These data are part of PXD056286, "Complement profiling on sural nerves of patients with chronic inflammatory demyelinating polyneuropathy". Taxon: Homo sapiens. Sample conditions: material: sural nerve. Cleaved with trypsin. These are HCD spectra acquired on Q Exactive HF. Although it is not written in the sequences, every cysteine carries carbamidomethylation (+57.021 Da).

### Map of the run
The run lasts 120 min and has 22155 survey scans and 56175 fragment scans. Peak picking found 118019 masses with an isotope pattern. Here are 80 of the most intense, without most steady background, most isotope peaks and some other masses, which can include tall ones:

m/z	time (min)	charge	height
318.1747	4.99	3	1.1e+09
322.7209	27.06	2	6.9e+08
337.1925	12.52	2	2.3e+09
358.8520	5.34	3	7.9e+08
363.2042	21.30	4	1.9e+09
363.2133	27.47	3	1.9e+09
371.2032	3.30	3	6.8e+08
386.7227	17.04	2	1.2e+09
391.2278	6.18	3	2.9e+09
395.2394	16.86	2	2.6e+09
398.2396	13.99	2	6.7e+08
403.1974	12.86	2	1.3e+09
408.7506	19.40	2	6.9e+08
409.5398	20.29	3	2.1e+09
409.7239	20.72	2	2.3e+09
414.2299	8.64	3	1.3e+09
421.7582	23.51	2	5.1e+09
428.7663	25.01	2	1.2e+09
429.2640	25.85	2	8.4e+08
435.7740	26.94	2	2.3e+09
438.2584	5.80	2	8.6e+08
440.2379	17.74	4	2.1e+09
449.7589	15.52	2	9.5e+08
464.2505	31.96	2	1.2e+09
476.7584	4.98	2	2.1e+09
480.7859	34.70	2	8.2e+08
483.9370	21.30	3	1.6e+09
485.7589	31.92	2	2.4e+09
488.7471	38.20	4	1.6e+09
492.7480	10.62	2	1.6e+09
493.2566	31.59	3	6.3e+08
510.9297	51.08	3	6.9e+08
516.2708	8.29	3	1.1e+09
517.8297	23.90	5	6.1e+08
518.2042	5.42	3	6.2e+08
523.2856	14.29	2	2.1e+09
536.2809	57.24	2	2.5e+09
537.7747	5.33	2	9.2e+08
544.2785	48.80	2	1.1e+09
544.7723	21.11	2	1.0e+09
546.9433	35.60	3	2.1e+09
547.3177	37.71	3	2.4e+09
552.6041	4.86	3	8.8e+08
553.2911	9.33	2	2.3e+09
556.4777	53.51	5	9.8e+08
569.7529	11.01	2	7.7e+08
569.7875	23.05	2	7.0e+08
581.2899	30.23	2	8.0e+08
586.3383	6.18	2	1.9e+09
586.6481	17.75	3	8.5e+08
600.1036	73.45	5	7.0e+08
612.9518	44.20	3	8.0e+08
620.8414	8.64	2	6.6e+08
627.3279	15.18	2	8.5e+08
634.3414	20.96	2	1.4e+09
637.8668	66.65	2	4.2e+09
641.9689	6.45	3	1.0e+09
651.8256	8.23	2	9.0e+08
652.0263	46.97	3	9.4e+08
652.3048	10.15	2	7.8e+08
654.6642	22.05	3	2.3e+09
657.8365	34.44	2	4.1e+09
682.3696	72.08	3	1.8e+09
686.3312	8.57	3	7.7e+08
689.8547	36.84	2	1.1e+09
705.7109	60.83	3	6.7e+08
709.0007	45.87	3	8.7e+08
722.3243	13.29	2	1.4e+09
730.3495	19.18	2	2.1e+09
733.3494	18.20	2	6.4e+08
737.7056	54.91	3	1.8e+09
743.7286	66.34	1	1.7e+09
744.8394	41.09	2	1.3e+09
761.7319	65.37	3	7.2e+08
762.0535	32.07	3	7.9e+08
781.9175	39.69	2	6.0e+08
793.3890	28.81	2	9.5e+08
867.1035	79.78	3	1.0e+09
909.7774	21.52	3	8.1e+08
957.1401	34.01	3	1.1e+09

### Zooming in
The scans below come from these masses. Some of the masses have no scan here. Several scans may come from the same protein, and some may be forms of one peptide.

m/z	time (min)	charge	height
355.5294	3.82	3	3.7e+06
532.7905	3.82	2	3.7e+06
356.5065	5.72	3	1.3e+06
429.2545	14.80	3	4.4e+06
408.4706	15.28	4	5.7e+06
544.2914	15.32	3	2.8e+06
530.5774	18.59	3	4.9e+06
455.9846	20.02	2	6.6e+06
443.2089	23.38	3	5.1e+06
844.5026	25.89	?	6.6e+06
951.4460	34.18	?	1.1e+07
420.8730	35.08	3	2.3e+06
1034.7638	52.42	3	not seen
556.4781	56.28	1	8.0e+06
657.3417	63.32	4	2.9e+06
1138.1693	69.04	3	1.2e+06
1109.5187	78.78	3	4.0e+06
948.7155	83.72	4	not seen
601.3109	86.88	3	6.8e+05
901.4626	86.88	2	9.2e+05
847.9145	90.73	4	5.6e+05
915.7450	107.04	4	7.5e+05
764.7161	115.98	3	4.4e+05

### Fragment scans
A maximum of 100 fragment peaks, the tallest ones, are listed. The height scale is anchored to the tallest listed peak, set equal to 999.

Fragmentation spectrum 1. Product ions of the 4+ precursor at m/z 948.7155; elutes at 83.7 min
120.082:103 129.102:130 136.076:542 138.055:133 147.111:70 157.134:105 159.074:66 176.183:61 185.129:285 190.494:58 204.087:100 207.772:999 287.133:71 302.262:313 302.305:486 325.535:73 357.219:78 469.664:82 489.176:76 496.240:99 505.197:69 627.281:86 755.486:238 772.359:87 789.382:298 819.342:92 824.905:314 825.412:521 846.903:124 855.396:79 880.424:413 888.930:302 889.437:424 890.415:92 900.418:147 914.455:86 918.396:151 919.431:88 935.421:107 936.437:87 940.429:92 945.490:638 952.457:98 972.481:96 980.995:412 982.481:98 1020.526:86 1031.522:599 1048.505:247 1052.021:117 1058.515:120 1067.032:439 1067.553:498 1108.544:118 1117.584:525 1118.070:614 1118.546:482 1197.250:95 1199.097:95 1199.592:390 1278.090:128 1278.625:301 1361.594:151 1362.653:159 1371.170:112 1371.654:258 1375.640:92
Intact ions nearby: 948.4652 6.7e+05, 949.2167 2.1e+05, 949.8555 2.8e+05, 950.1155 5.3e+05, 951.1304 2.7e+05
Candidates, best first:
1) LAVDNMQYLGEGTYTATALQAANDMFEDARPGVKK at M+3	90%
Source protein: Collagen alpha-1(XXVIII) chain (COL28A1, Q2UY09)
Annotation: 120.082 [Imm-F] | 129.102 [y1-18] | 136.076 [Imm-Y] | 147.111 [y1] | 157.134 [a2] | 159.074 [internal GT] | 185.129 [b2] | 489.176 [internal DNMQ] | 496.240 [b5-17] | 627.281 [b6-17] | 755.486 [y7] | 772.359 [b7] | 789.382 [y14^2] | 824.905 [y15^2] | 825.412 [y15^2 M+1] | 880.424 [y16-17^2] | 888.930 [y16^2] | 889.437 [y16^2 M+1] | 914.455 [y26^3] | 918.396 [b8-17] | 935.421 [b8] | 945.490 [y17^2] | 972.481 [y18-17^2] | 980.995 [y18^2] | 1031.522 [y19^2] | 1048.505 [b9] | 1058.515 [y20-17^2] | 1067.032 [y20^2] | 1108.544 [y21-18^2] | 1117.584 [y21^2] | 1199.097 [y22^2] | 1199.592 [y22^2 M+1] | 1362.653 [y26-17^2] | 1371.170 [y26^2] | 1375.640 [b13-17]

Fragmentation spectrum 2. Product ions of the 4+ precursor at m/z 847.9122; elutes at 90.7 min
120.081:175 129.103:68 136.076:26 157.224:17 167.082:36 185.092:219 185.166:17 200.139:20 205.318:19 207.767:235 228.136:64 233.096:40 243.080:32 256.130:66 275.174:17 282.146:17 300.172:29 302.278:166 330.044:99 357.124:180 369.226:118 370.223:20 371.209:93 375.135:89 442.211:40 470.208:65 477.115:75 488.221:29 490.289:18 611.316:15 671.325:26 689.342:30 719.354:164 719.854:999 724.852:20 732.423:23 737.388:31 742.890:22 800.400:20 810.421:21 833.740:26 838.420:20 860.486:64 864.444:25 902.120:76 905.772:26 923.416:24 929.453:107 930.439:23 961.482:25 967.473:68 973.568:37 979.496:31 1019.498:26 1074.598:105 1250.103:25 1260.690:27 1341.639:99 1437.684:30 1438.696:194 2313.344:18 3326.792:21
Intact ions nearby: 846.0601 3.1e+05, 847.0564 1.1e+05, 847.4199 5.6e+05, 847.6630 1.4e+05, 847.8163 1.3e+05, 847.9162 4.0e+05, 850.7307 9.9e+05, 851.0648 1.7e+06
Candidates, best first:
1) EMNLIATDPEHVYQFDDFFTLQDTLKQK at M+2	85%
Source protein: Collagen alpha-1(XXVIII) chain (COL28A1, Q2UY09)
Annotation: 120.081 [Imm-F] | 129.103 [y1-18] | 136.076 [Imm-Y] | 233.096 [a2] | 243.080 [b2-18] | 275.174 [y2] | 357.124 [b3-18] | 375.135 [b3] | 470.208 [b4-18] | 488.221 [b4] | 732.423 [y6] | 833.740 [y20^3] | 860.486 [y7] | 864.444 [y14-18^2] | 905.772 [y22^3] | 929.453 [y23^3] | 967.473 [b9-18] | 973.568 [y8] | 1074.598 [y9] | 1250.103 [y20^2]

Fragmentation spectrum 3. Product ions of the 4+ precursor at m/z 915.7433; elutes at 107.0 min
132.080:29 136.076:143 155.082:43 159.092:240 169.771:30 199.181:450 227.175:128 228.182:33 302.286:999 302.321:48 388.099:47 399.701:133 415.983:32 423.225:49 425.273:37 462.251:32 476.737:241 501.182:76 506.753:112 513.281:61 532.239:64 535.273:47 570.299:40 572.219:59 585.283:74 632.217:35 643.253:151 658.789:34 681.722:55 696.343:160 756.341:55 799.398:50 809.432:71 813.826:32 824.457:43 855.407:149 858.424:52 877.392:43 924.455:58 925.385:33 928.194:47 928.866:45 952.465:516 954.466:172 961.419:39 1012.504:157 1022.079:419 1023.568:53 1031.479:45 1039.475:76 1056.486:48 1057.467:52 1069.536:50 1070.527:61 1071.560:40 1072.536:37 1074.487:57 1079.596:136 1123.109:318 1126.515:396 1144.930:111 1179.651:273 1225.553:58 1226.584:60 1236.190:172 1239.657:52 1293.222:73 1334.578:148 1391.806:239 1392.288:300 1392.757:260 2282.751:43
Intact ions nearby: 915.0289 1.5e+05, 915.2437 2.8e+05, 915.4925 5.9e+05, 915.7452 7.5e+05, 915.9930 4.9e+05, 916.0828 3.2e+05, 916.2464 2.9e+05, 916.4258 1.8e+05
Candidates, best first:
1) LISGDSSSEPTLLLSDPTLVDKIQDRLDILFEK at M+2	90%
Source protein: Collagen alpha-1(XXVIII) chain (COL28A1, Q2UY09)
Annotation: 199.181 [a2] | 227.175 [b2] | 423.225 [y3] | 425.273 [internal PTLL] | 513.281 [internal IQDR] | 681.722 [y17^3] | 824.457 [y21^3] | 928.194 [y24^3] | 1022.079 [y17^2] | 1056.486 [b11-18] | 1074.487 [b11] | 1079.596 [y18^2] | 1123.109 [y19^2] | 1179.651 [y20^2] | 1236.190 [y21^2]

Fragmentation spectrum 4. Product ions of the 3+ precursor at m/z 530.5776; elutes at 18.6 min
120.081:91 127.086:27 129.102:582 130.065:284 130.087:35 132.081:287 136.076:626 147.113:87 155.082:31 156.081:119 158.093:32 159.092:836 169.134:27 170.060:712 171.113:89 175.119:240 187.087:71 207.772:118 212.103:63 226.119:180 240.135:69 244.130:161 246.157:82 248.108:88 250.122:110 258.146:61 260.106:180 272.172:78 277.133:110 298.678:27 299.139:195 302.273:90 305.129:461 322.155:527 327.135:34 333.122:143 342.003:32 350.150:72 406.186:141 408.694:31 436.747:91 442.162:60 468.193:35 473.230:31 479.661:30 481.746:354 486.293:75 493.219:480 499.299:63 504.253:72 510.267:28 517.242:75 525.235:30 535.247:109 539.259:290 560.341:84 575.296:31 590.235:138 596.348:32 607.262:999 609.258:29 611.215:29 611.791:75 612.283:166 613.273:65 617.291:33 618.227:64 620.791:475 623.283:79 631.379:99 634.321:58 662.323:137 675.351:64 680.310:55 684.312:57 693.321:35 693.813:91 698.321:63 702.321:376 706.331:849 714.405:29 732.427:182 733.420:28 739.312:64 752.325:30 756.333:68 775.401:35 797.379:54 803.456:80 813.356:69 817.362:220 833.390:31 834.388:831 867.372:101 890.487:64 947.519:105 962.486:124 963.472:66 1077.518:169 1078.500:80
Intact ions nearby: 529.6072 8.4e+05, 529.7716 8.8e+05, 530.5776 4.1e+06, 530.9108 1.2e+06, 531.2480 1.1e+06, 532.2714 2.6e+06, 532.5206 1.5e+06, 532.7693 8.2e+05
Candidates, best first:
1) WYYDKQVNSCAR	99%
Source protein: Collagen alpha-1(XXVIII) chain (COL28A1, Q2UY09)
Annotation: 136.076 [Imm-Y] | 158.093 [y1-17] | 159.092 [Imm-W] | 175.119 [y1] | 244.130 [internal DK] | 246.157 [y2] | 299.139 [internal YY-28] | 322.155 [a2] | 327.135 [internal YY] | 350.150 [b2] | 406.186 [y3] | 408.694 [y7-18^2] | 442.162 [internal YYD] | 473.230 [y8-17^2] | 481.746 [y8^2] | 493.219 [y4] | 535.247 [internal YDKQ] | 539.259 [y9^2] | 590.235 [y5-17] | 607.262 [y5] | 611.791 [y10-18^2] | 612.283 [y10-17^2] | 620.791 [y10^2] | 693.321 [y11-18^2] | 693.813 [y11-17^2] | 702.321 [y11^2] | 706.331 [y6] | 739.312 [b5-17] | 756.333 [b5] | 817.362 [y7-17] | 834.388 [y7] | 867.372 [b6-17] | 962.486 [y8] | 1077.518 [y9]

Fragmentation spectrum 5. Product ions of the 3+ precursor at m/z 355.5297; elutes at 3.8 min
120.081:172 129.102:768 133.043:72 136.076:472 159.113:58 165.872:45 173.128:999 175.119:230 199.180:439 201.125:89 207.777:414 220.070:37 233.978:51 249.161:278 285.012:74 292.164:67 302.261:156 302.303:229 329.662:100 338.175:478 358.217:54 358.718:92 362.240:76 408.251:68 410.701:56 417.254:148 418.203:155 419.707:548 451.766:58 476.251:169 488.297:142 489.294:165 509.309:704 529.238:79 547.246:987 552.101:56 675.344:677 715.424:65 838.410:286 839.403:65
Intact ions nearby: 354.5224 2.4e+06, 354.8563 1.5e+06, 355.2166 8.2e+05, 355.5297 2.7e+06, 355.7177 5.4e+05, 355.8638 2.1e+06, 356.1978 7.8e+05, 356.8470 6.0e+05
Candidates, best first:
1) IIYKENER	99%
Source protein: Complement factor H (CFH, P08603)
Annotation: 136.076 [Imm-Y] | 175.119 [y1] | 199.180 [a2] | 292.164 [internal YK] | 329.662 [y5-17^2] | 338.175 [y5^2] | 362.240 [a3] | 410.701 [y6-18^2] | 418.203 [y3] | 419.707 [y6^2] | 476.251 [y7^2] | 529.238 [y4-18] | 547.246 [y4] | 675.344 [y5] | 838.410 [y6]

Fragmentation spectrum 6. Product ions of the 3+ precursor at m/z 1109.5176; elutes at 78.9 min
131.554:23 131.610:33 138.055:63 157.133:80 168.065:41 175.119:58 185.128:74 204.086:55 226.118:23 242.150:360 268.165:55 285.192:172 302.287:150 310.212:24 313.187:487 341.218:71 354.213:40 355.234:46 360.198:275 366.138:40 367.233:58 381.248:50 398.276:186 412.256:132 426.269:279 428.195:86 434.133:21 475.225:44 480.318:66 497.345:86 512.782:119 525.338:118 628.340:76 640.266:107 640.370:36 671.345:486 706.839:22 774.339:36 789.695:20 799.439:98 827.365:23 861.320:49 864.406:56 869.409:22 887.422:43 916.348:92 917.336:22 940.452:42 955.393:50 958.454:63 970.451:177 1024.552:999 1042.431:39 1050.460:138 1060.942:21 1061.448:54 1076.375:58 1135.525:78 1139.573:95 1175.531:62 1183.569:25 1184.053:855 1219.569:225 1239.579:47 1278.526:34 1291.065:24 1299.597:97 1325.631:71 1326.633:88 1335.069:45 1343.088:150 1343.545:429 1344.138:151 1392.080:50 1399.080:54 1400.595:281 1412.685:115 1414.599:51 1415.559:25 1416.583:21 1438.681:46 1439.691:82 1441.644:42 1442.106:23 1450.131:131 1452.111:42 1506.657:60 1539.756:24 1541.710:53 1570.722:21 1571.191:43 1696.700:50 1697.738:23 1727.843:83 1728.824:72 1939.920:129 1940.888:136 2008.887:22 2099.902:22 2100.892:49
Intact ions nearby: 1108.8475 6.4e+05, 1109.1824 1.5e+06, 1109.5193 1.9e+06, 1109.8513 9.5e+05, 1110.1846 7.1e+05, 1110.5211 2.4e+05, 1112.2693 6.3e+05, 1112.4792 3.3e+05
Candidates, best first: none found

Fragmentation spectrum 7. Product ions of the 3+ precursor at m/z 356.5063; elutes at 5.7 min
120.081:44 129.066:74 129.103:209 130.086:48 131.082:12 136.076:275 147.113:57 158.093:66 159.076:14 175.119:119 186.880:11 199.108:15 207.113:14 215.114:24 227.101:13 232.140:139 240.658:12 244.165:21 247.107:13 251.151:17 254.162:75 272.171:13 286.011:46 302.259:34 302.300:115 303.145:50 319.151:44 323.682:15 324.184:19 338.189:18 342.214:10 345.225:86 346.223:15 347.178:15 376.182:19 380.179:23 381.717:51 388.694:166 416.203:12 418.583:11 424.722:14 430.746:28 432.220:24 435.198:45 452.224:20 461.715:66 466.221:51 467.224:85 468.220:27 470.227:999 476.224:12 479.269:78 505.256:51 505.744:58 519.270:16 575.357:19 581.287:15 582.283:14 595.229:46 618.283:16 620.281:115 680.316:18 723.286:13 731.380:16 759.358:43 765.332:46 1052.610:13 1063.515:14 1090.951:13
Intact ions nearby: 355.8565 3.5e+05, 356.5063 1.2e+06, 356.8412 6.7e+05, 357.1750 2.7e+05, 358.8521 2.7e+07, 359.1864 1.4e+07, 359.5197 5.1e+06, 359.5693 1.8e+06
Candidates, best first:
1) GAYRDCLGR	99%
Source protein: Plectin (PLEC, Q15149)
Annotation: 129.066 [b2] | 136.076 [Imm-Y] | 158.093 [y1-17] | 175.119 [y1] | 215.114 [y2-17] | 232.140 [y2] | 345.225 [y3] | 380.179 [y6-17^2] | 388.694 [y6^2] | 435.198 [internal YRD] | 461.715 [y7-17^2] | 470.227 [y7^2] | 505.256 [y4] | 505.744 [y8^2] | 595.229 [internal YRDC] | 620.281 [y5] | 723.286 [b6] | 759.358 [y6-17]

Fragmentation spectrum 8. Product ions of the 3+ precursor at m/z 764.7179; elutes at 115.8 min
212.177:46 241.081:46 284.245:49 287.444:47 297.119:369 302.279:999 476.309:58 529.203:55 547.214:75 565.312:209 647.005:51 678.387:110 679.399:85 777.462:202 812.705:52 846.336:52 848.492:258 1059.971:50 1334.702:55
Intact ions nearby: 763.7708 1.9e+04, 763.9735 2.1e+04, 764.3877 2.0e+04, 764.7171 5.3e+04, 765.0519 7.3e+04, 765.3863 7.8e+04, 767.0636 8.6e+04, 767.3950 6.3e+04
Candidates, best first:
1) [Gln->pyro-Glu]-QGQYSPMAIEEQVAVIYAGVR	90%
Source protein: ATP synthase F(1) complex subunit alpha, mitochondrial (ATP5F1A, P25705)
Annotation: 297.119 [b3] | 529.203 [b5-18] | 547.214 [b5] | 565.312 [y5] | 678.387 [y6] | 777.462 [y7] | 846.336 [b8] | 848.492 [y8]

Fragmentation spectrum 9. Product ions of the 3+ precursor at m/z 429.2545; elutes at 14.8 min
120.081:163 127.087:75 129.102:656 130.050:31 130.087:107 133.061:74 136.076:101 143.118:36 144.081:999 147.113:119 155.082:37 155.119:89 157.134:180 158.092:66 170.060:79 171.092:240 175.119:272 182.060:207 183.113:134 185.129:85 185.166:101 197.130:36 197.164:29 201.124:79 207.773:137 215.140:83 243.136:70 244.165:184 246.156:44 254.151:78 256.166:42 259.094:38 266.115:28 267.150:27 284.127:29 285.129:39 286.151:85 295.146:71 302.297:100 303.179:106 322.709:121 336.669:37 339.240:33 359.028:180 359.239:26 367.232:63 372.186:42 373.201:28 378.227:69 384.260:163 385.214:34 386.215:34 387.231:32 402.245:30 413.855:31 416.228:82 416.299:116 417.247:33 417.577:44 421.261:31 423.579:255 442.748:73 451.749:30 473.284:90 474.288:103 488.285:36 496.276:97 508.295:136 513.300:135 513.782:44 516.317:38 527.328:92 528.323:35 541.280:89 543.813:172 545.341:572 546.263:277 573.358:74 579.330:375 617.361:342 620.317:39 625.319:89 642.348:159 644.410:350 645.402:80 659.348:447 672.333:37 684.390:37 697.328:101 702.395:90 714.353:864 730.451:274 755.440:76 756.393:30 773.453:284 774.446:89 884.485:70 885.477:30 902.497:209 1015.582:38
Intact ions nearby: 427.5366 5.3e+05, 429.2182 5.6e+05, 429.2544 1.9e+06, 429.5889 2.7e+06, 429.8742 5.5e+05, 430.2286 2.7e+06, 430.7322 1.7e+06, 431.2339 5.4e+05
Candidates, best first:
1) KAALEEVERLK	99%
Source protein: Plectin (PLEC, Q15149)
Annotation: 127.087 [b3-18^2] | 129.102 [y1-18] | 130.087 [y1-17] | 147.113 [y1] | 183.113 [b2-17] | 254.151 [b3-17] | 256.166 [internal AAL] | 322.709 [y5^2] | 367.232 [b4-17] | 378.227 [y6-18^2] | 384.260 [b4] | 387.231 [y6^2] | 416.299 [y3] | 423.579 [precursor-17^3] | 442.748 [y7-18^2] | 451.749 [y7^2] | 496.276 [b5-17] | 508.295 [y8^2] | 513.300 [b5] | 513.782 [b9^2] | 527.328 [y4-18] | 543.813 [y9^2] | 545.341 [y4] | 579.330 [y10^2] | 625.319 [b6-17] | 642.348 [b6] | 644.410 [y5] | 755.440 [y6-18] | 773.453 [y6] | 884.485 [y7-18] | 885.477 [y7-17] | 902.497 [y7] | 1015.582 [y8]

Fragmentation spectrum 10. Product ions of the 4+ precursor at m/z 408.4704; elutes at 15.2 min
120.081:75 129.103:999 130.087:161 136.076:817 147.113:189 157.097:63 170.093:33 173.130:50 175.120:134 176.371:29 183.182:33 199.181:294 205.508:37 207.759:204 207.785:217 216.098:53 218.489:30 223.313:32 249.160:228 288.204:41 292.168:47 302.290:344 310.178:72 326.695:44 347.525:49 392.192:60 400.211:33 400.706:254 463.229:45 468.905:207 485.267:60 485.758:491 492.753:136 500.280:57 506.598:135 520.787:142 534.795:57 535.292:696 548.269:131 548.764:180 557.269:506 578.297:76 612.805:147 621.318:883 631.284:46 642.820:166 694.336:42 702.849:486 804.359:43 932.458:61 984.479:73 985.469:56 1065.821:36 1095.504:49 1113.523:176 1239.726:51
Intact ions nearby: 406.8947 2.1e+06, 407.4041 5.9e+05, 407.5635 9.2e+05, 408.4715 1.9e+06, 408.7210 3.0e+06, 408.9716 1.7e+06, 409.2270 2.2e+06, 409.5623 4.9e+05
Compared with scan 5, the neutral mass is about 566.29 Da heavier. Shifted by that mass, divided by the ion's charge: scan 5's y3 to 984.479 (y7 here), y4 to 1113.523 (y8 here), y5^2 to 621.318 (y9^2 here), y6^2 to 702.849 (y10^2 here).
Candidates, best first:
1) IIYKENERFQYK	99%
Source protein: Complement factor H (CFH, P08603)
Annotation: 120.081 [Imm-F] | 129.103 [y1-18] | 130.087 [y1-17] | 136.076 [Imm-Y] | 147.113 [y1] | 199.181 [a2] | 292.168 [y2-18] | 310.178 [y2] | 468.905 [y10^3] | 492.753 [y7^2] | 506.598 [y11^3] | 548.269 [y8-18^2] | 548.764 [y8-17^2] | 557.269 [y8^2] | 612.805 [y9-17^2] | 621.318 [y9^2] | 694.336 [y10-17^2] | 702.849 [y10^2] | 984.479 [y7] | 1095.504 [y8-18] | 1113.523 [y8]

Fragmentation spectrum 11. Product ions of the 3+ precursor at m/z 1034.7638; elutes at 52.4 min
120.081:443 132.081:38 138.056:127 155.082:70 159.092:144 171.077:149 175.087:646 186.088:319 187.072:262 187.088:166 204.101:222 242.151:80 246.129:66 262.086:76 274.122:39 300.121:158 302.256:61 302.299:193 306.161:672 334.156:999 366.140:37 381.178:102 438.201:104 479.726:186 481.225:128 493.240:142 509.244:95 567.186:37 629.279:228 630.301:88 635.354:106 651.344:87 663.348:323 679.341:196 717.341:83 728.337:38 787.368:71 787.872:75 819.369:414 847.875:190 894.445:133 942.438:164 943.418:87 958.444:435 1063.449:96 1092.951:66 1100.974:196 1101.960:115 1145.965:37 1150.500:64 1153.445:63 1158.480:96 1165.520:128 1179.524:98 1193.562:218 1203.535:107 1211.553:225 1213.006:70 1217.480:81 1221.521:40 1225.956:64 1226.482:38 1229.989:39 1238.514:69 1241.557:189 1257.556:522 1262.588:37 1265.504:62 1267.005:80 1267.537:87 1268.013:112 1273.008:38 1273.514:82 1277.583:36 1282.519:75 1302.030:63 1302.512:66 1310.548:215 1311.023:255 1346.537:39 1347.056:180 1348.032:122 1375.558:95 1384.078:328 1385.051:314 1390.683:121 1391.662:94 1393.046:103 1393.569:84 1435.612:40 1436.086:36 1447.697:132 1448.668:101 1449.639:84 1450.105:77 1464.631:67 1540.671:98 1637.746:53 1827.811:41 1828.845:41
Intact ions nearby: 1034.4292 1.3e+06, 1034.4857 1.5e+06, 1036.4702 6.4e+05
Candidates, best first:
1) FWFSGCN[Deamidated]GSGNRFNSEKECQETCIQG at M+2	80%
Source protein: Collagen alpha-1(XXVIII) chain (COL28A1, Q2UY09), if the peptide is right
Annotation: 120.081 [Imm-F] | 159.092 [Imm-W] | 186.088 [y2-18] | 187.072 [y2-17] | 204.101 [y2] | 306.161 [a2] | 334.156 [b2] | 481.225 [b3] | 943.418 [y15^2] | 1063.449 [y18-18^2] | 1100.974 [y19^2] | 1158.480 [y20^2] | 1229.989 [y21-17^2] | 1238.514 [y21^2] | 1267.005 [y22^2] | 1302.030 [y23-17^2] | 1310.548 [y23^2] | 1375.558 [y24-17^2] | 1384.078 [y24^2]

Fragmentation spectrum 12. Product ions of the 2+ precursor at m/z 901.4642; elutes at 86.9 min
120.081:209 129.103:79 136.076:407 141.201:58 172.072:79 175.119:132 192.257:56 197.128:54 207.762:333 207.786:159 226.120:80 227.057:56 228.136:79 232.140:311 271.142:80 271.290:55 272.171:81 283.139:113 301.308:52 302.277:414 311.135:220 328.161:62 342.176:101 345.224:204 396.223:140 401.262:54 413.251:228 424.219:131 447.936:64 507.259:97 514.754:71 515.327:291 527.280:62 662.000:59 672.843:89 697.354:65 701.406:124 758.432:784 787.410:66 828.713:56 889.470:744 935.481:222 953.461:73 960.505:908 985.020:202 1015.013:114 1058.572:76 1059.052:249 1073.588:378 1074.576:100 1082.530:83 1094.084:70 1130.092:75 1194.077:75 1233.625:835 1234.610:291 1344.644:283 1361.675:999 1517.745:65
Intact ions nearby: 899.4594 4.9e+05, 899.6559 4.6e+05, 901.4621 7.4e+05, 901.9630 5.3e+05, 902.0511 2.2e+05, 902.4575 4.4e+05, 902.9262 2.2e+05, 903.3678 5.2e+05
Candidates, best first:
1) LGNGVQCLAMGWGLLGR	99%
Source protein: Neutrophil elastase (ELANE, P08246)
Annotation: 172.072 [internal GN] | 175.119 [y1] | 228.136 [internal VQ] | 232.140 [y2] | 271.142 [internal NGV] | 328.161 [internal GNGV] | 342.176 [b4] | 345.224 [y3] | 424.219 [b5-17] | 515.327 [y5] | 701.406 [y6] | 758.432 [y7] | 889.470 [y8] | 960.505 [y9] | 1073.588 [y10] | 1233.625 [y11] | 1361.675 [y12]

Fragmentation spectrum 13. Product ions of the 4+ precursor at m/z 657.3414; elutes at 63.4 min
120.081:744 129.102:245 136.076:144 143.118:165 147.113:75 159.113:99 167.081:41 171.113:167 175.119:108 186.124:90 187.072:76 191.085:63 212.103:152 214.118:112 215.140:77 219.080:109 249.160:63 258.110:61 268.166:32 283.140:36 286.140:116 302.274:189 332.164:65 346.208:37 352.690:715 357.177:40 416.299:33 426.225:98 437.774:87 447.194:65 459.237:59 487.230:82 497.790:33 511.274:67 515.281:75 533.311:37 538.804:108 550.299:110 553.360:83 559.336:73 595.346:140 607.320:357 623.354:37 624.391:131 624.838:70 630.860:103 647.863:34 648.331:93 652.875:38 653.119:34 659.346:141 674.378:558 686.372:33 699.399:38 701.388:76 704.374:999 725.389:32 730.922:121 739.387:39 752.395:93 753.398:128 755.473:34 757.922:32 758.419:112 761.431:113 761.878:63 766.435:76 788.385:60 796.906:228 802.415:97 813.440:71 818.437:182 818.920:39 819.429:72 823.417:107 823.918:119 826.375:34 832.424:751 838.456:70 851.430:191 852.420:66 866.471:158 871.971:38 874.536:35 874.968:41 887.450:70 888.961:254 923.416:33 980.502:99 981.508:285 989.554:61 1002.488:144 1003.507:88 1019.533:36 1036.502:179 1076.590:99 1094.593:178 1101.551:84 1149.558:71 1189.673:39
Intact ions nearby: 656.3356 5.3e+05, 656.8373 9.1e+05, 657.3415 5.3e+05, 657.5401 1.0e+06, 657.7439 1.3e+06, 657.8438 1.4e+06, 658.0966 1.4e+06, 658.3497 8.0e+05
Candidates, best first: no reliable match

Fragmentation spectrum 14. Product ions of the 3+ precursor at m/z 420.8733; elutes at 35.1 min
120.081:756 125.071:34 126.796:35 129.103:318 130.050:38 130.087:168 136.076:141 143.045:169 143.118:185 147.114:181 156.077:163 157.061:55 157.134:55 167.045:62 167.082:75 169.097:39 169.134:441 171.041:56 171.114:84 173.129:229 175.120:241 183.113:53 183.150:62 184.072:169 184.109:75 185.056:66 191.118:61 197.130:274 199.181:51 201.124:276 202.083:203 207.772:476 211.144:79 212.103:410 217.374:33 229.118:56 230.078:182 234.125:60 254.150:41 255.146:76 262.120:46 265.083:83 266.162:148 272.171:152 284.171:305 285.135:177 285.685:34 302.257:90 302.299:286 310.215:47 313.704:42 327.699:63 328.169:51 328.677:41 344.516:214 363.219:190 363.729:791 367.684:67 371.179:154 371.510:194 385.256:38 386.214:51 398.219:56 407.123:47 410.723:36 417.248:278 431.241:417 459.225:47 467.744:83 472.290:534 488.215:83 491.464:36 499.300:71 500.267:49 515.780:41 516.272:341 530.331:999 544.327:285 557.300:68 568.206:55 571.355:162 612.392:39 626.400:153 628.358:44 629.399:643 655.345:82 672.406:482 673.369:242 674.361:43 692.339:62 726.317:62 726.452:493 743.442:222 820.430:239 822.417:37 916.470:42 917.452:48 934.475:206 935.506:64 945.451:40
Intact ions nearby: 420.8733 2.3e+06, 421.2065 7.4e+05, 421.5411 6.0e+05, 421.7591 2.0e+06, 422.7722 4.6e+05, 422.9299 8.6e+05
Candidates, best first:
1) NDPNFEIFHK	99%
Source protein: Collagen alpha-1(XXVIII) chain (COL28A1, Q2UY09)
Annotation: 120.081 [Imm-F] | 129.103 [y1-18] | 130.087 [y1-17] | 147.114 [y1] | 202.083 [a2] | 230.078 [b2] | 266.162 [y2-18] | 284.171 [y2] | 328.677 [y5-17^2] | 344.516 [y8^3] | 398.219 [internal IFH] | 410.723 [y6^2] | 431.241 [y3] | 459.225 [y7-17^2] | 467.744 [y7^2] | 488.215 [internal PNFE] | 516.272 [y8^2] | 544.327 [y4] | 673.369 [y5] | 820.430 [y6] | 916.470 [y7-18] | 917.452 [y7-17] | 934.475 [y7]
Likely interfering peptide: IPVIIER (2+), giving 175.120 [y1] | 211.144 [b2] | 310.215 [b3] | 417.248 [y3] | 530.331 [y4] | 629.399 [y5] | 726.452 [y6]

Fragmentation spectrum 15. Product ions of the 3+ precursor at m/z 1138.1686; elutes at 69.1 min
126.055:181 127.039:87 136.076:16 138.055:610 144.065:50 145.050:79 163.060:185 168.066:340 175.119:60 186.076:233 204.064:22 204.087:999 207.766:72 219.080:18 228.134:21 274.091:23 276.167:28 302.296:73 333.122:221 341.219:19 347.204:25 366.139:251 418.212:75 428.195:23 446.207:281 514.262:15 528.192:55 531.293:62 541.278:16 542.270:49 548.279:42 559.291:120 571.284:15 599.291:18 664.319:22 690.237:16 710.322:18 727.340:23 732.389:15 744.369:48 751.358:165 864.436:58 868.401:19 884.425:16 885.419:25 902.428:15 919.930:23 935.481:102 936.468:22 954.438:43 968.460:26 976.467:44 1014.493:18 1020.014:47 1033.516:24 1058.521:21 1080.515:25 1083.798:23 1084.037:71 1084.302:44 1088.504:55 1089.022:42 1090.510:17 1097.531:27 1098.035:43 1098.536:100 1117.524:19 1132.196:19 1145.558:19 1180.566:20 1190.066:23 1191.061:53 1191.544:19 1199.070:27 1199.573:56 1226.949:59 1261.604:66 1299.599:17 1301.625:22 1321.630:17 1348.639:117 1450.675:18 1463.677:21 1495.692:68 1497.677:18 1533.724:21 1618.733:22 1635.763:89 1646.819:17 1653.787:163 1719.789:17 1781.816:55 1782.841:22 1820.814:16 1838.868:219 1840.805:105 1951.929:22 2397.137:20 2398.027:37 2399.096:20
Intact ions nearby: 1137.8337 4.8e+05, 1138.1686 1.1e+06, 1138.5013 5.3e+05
Candidates, best first:
1) SMNLIGQGTFSYYAISN[Glycan:HexNAc2Hex5]ATR at M+2	90%
Source protein: Collagen alpha-1(XXVIII) chain (COL28A1, Q2UY09)
Annotation: 136.076 [Imm-Y] | 138.055 [HexNAc fragment oxonium] | 144.065 [HexNAc fragment oxonium] | 168.066 [HexNAc-2H2O oxonium] | 175.119 [y1] | 186.076 [HexNAc-H2O oxonium] | 204.087 [HexNAc oxonium] | 219.080 [b2] | 228.134 [internal NL] | 276.167 [y2] | 333.122 [b3] | 341.219 [internal NLI] | 347.204 [y3] | 366.139 [HexHexNAc oxonium] | 418.212 [a4] | 428.195 [b4-18] | 446.207 [b4] | 528.192 [Hex2HexNAc oxonium] | 531.293 [a5] | 541.278 [b5-18] | 542.270 [b5-17] | 548.279 [y5] | 559.291 [b5] | 599.291 [b6-17] | 727.340 [b7-17] | 732.389 [y7] | 744.369 [b7] | 884.425 [b9-18] | 885.419 [b9-17] | 902.428 [b9] | 1058.521 [y9] | 1097.531 [Y0^2] | 1098.035 [Y0^2 M+1] | 1098.536 [Y0^2 M+2] | 1145.558 [y10] | 1199.070 [Y1^2] | 1199.573 [Y1^2 M+1] | 1299.599 [b12] | 1450.675 [y13] | 1533.724 [b14] | 1618.733 [y15-17] | 1635.763 [y15] | 2397.137 [Y1]

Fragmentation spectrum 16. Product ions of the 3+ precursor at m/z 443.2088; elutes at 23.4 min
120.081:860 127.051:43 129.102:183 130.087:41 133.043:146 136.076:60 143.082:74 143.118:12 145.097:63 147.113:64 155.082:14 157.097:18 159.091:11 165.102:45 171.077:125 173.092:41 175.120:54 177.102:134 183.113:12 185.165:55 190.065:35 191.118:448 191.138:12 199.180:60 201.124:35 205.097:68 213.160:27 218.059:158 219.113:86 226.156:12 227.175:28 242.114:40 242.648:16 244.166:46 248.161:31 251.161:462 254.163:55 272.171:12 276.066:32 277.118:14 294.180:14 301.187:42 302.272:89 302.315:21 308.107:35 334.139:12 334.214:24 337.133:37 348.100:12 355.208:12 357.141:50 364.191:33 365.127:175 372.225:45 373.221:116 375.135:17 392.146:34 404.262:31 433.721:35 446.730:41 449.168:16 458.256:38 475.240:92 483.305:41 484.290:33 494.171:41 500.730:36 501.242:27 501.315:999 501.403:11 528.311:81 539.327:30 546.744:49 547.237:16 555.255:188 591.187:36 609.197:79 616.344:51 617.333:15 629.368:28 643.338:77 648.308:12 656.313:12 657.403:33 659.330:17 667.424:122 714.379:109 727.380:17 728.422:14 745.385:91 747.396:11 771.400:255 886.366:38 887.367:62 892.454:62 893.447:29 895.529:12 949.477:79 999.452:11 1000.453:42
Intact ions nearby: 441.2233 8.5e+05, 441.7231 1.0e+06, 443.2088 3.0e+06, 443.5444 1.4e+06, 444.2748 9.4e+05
Candidates, best first:
1) AFCGFEDPRTK	99%
Source protein: Plectin (PLEC, Q15149)
Annotation: 120.081 [Imm-F] | 129.102 [y1-18] | 130.087 [y1-17] | 133.043 [Imm-C(cam)] | 147.113 [y1] | 177.102 [internal GF-28] | 190.065 [internal CG-28] | 191.118 [a2] | 205.097 [internal GF] | 218.059 [internal CG] | 219.113 [b2] | 242.648 [y4-17^2] | 248.161 [y2] | 251.161 [y4^2] | 254.163 [internal PR] | 277.118 [internal FE] | 308.107 [internal FC] | 334.139 [internal GFE] | 355.208 [internal PRT] | 364.191 [y6-18^2] | 365.127 [internal FCG] | 392.146 [internal FED] | 404.262 [y3] | 446.730 [y7^2] | 449.168 [internal GFED] | 475.240 [y8^2] | 483.305 [y4-18] | 484.290 [y4-17] | 494.171 [internal CGFE] | 501.315 [y4] | 546.744 [y9-17^2] | 555.255 [y9^2] | 616.344 [y5] | 727.380 [y6-18] | 745.385 [y6] | 892.454 [y7] | 949.477 [y8]

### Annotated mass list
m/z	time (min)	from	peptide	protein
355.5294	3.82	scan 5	IIYKENER	CFH
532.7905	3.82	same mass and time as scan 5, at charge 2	IIYKENER	CFH
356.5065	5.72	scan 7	GAYRDCLGR	PLEC
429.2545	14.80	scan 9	KAALEEVERLK	PLEC
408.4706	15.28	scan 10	IIYKENERFQYK	CFH
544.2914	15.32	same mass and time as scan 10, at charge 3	IIYKENERFQYK	CFH
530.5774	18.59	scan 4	WYYDKQVNSCAR	COL28A1
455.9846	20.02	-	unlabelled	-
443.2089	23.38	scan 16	AFCGFEDPRTK	PLEC
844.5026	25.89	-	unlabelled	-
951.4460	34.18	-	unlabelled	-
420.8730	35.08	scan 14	NDPNFEIFHK	COL28A1
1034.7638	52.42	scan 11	FWFSGCN[Deamidated]GSGNRFNSEKECQETCIQG at M+2 (uncertain)	COL28A1, if the peptide is right
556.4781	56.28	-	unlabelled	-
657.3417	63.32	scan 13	unlabelled	-
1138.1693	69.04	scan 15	SMNLIGQGTFSYYAISN[Glycan:HexNAc2Hex5]ATR at M+2	COL28A1
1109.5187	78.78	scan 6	unlabelled	-
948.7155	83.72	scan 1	LAVDNMQYLGEGTYTATALQAANDMFEDARPGVKK at M+3	COL28A1
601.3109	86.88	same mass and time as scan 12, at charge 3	LGNGVQCLAMGWGLLGR	ELANE
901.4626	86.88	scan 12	LGNGVQCLAMGWGLLGR	ELANE
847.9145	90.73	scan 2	EMNLIATDPEHVYQFDDFFTLQDTLKQK at M+2	COL28A1
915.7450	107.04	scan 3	LISGDSSSEPTLLLSDPTLVDKIQDRLDILFEK at M+2	COL28A1
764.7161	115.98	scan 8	[Gln->pyro-Glu]-QGQYSPMAIEEQVAVIYAGVR	ATP5F1A

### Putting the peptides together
- Scans 1, 2, 3, 4, 14 and 15: 6 peptides of Collagen alpha-1(XXVIII) chain (COL28A1, Q2UY09). These scans cover residues 123-142, 201-233, 863-897, 938-975 and 1088-1099 of its 1125 residues. Scan 11 may belong here too.
- Scans 5 and 10: 2 peptides of Complement factor H (CFH, P08603). These scans cover residues 225-236 of its 1231 residues.
- Scans 7, 9 and 16: 3 peptides of Plectin (PLEC, Q15149). These scans cover residues 725-733, 2142-2152 and 4492-4502 of its 4684 residues.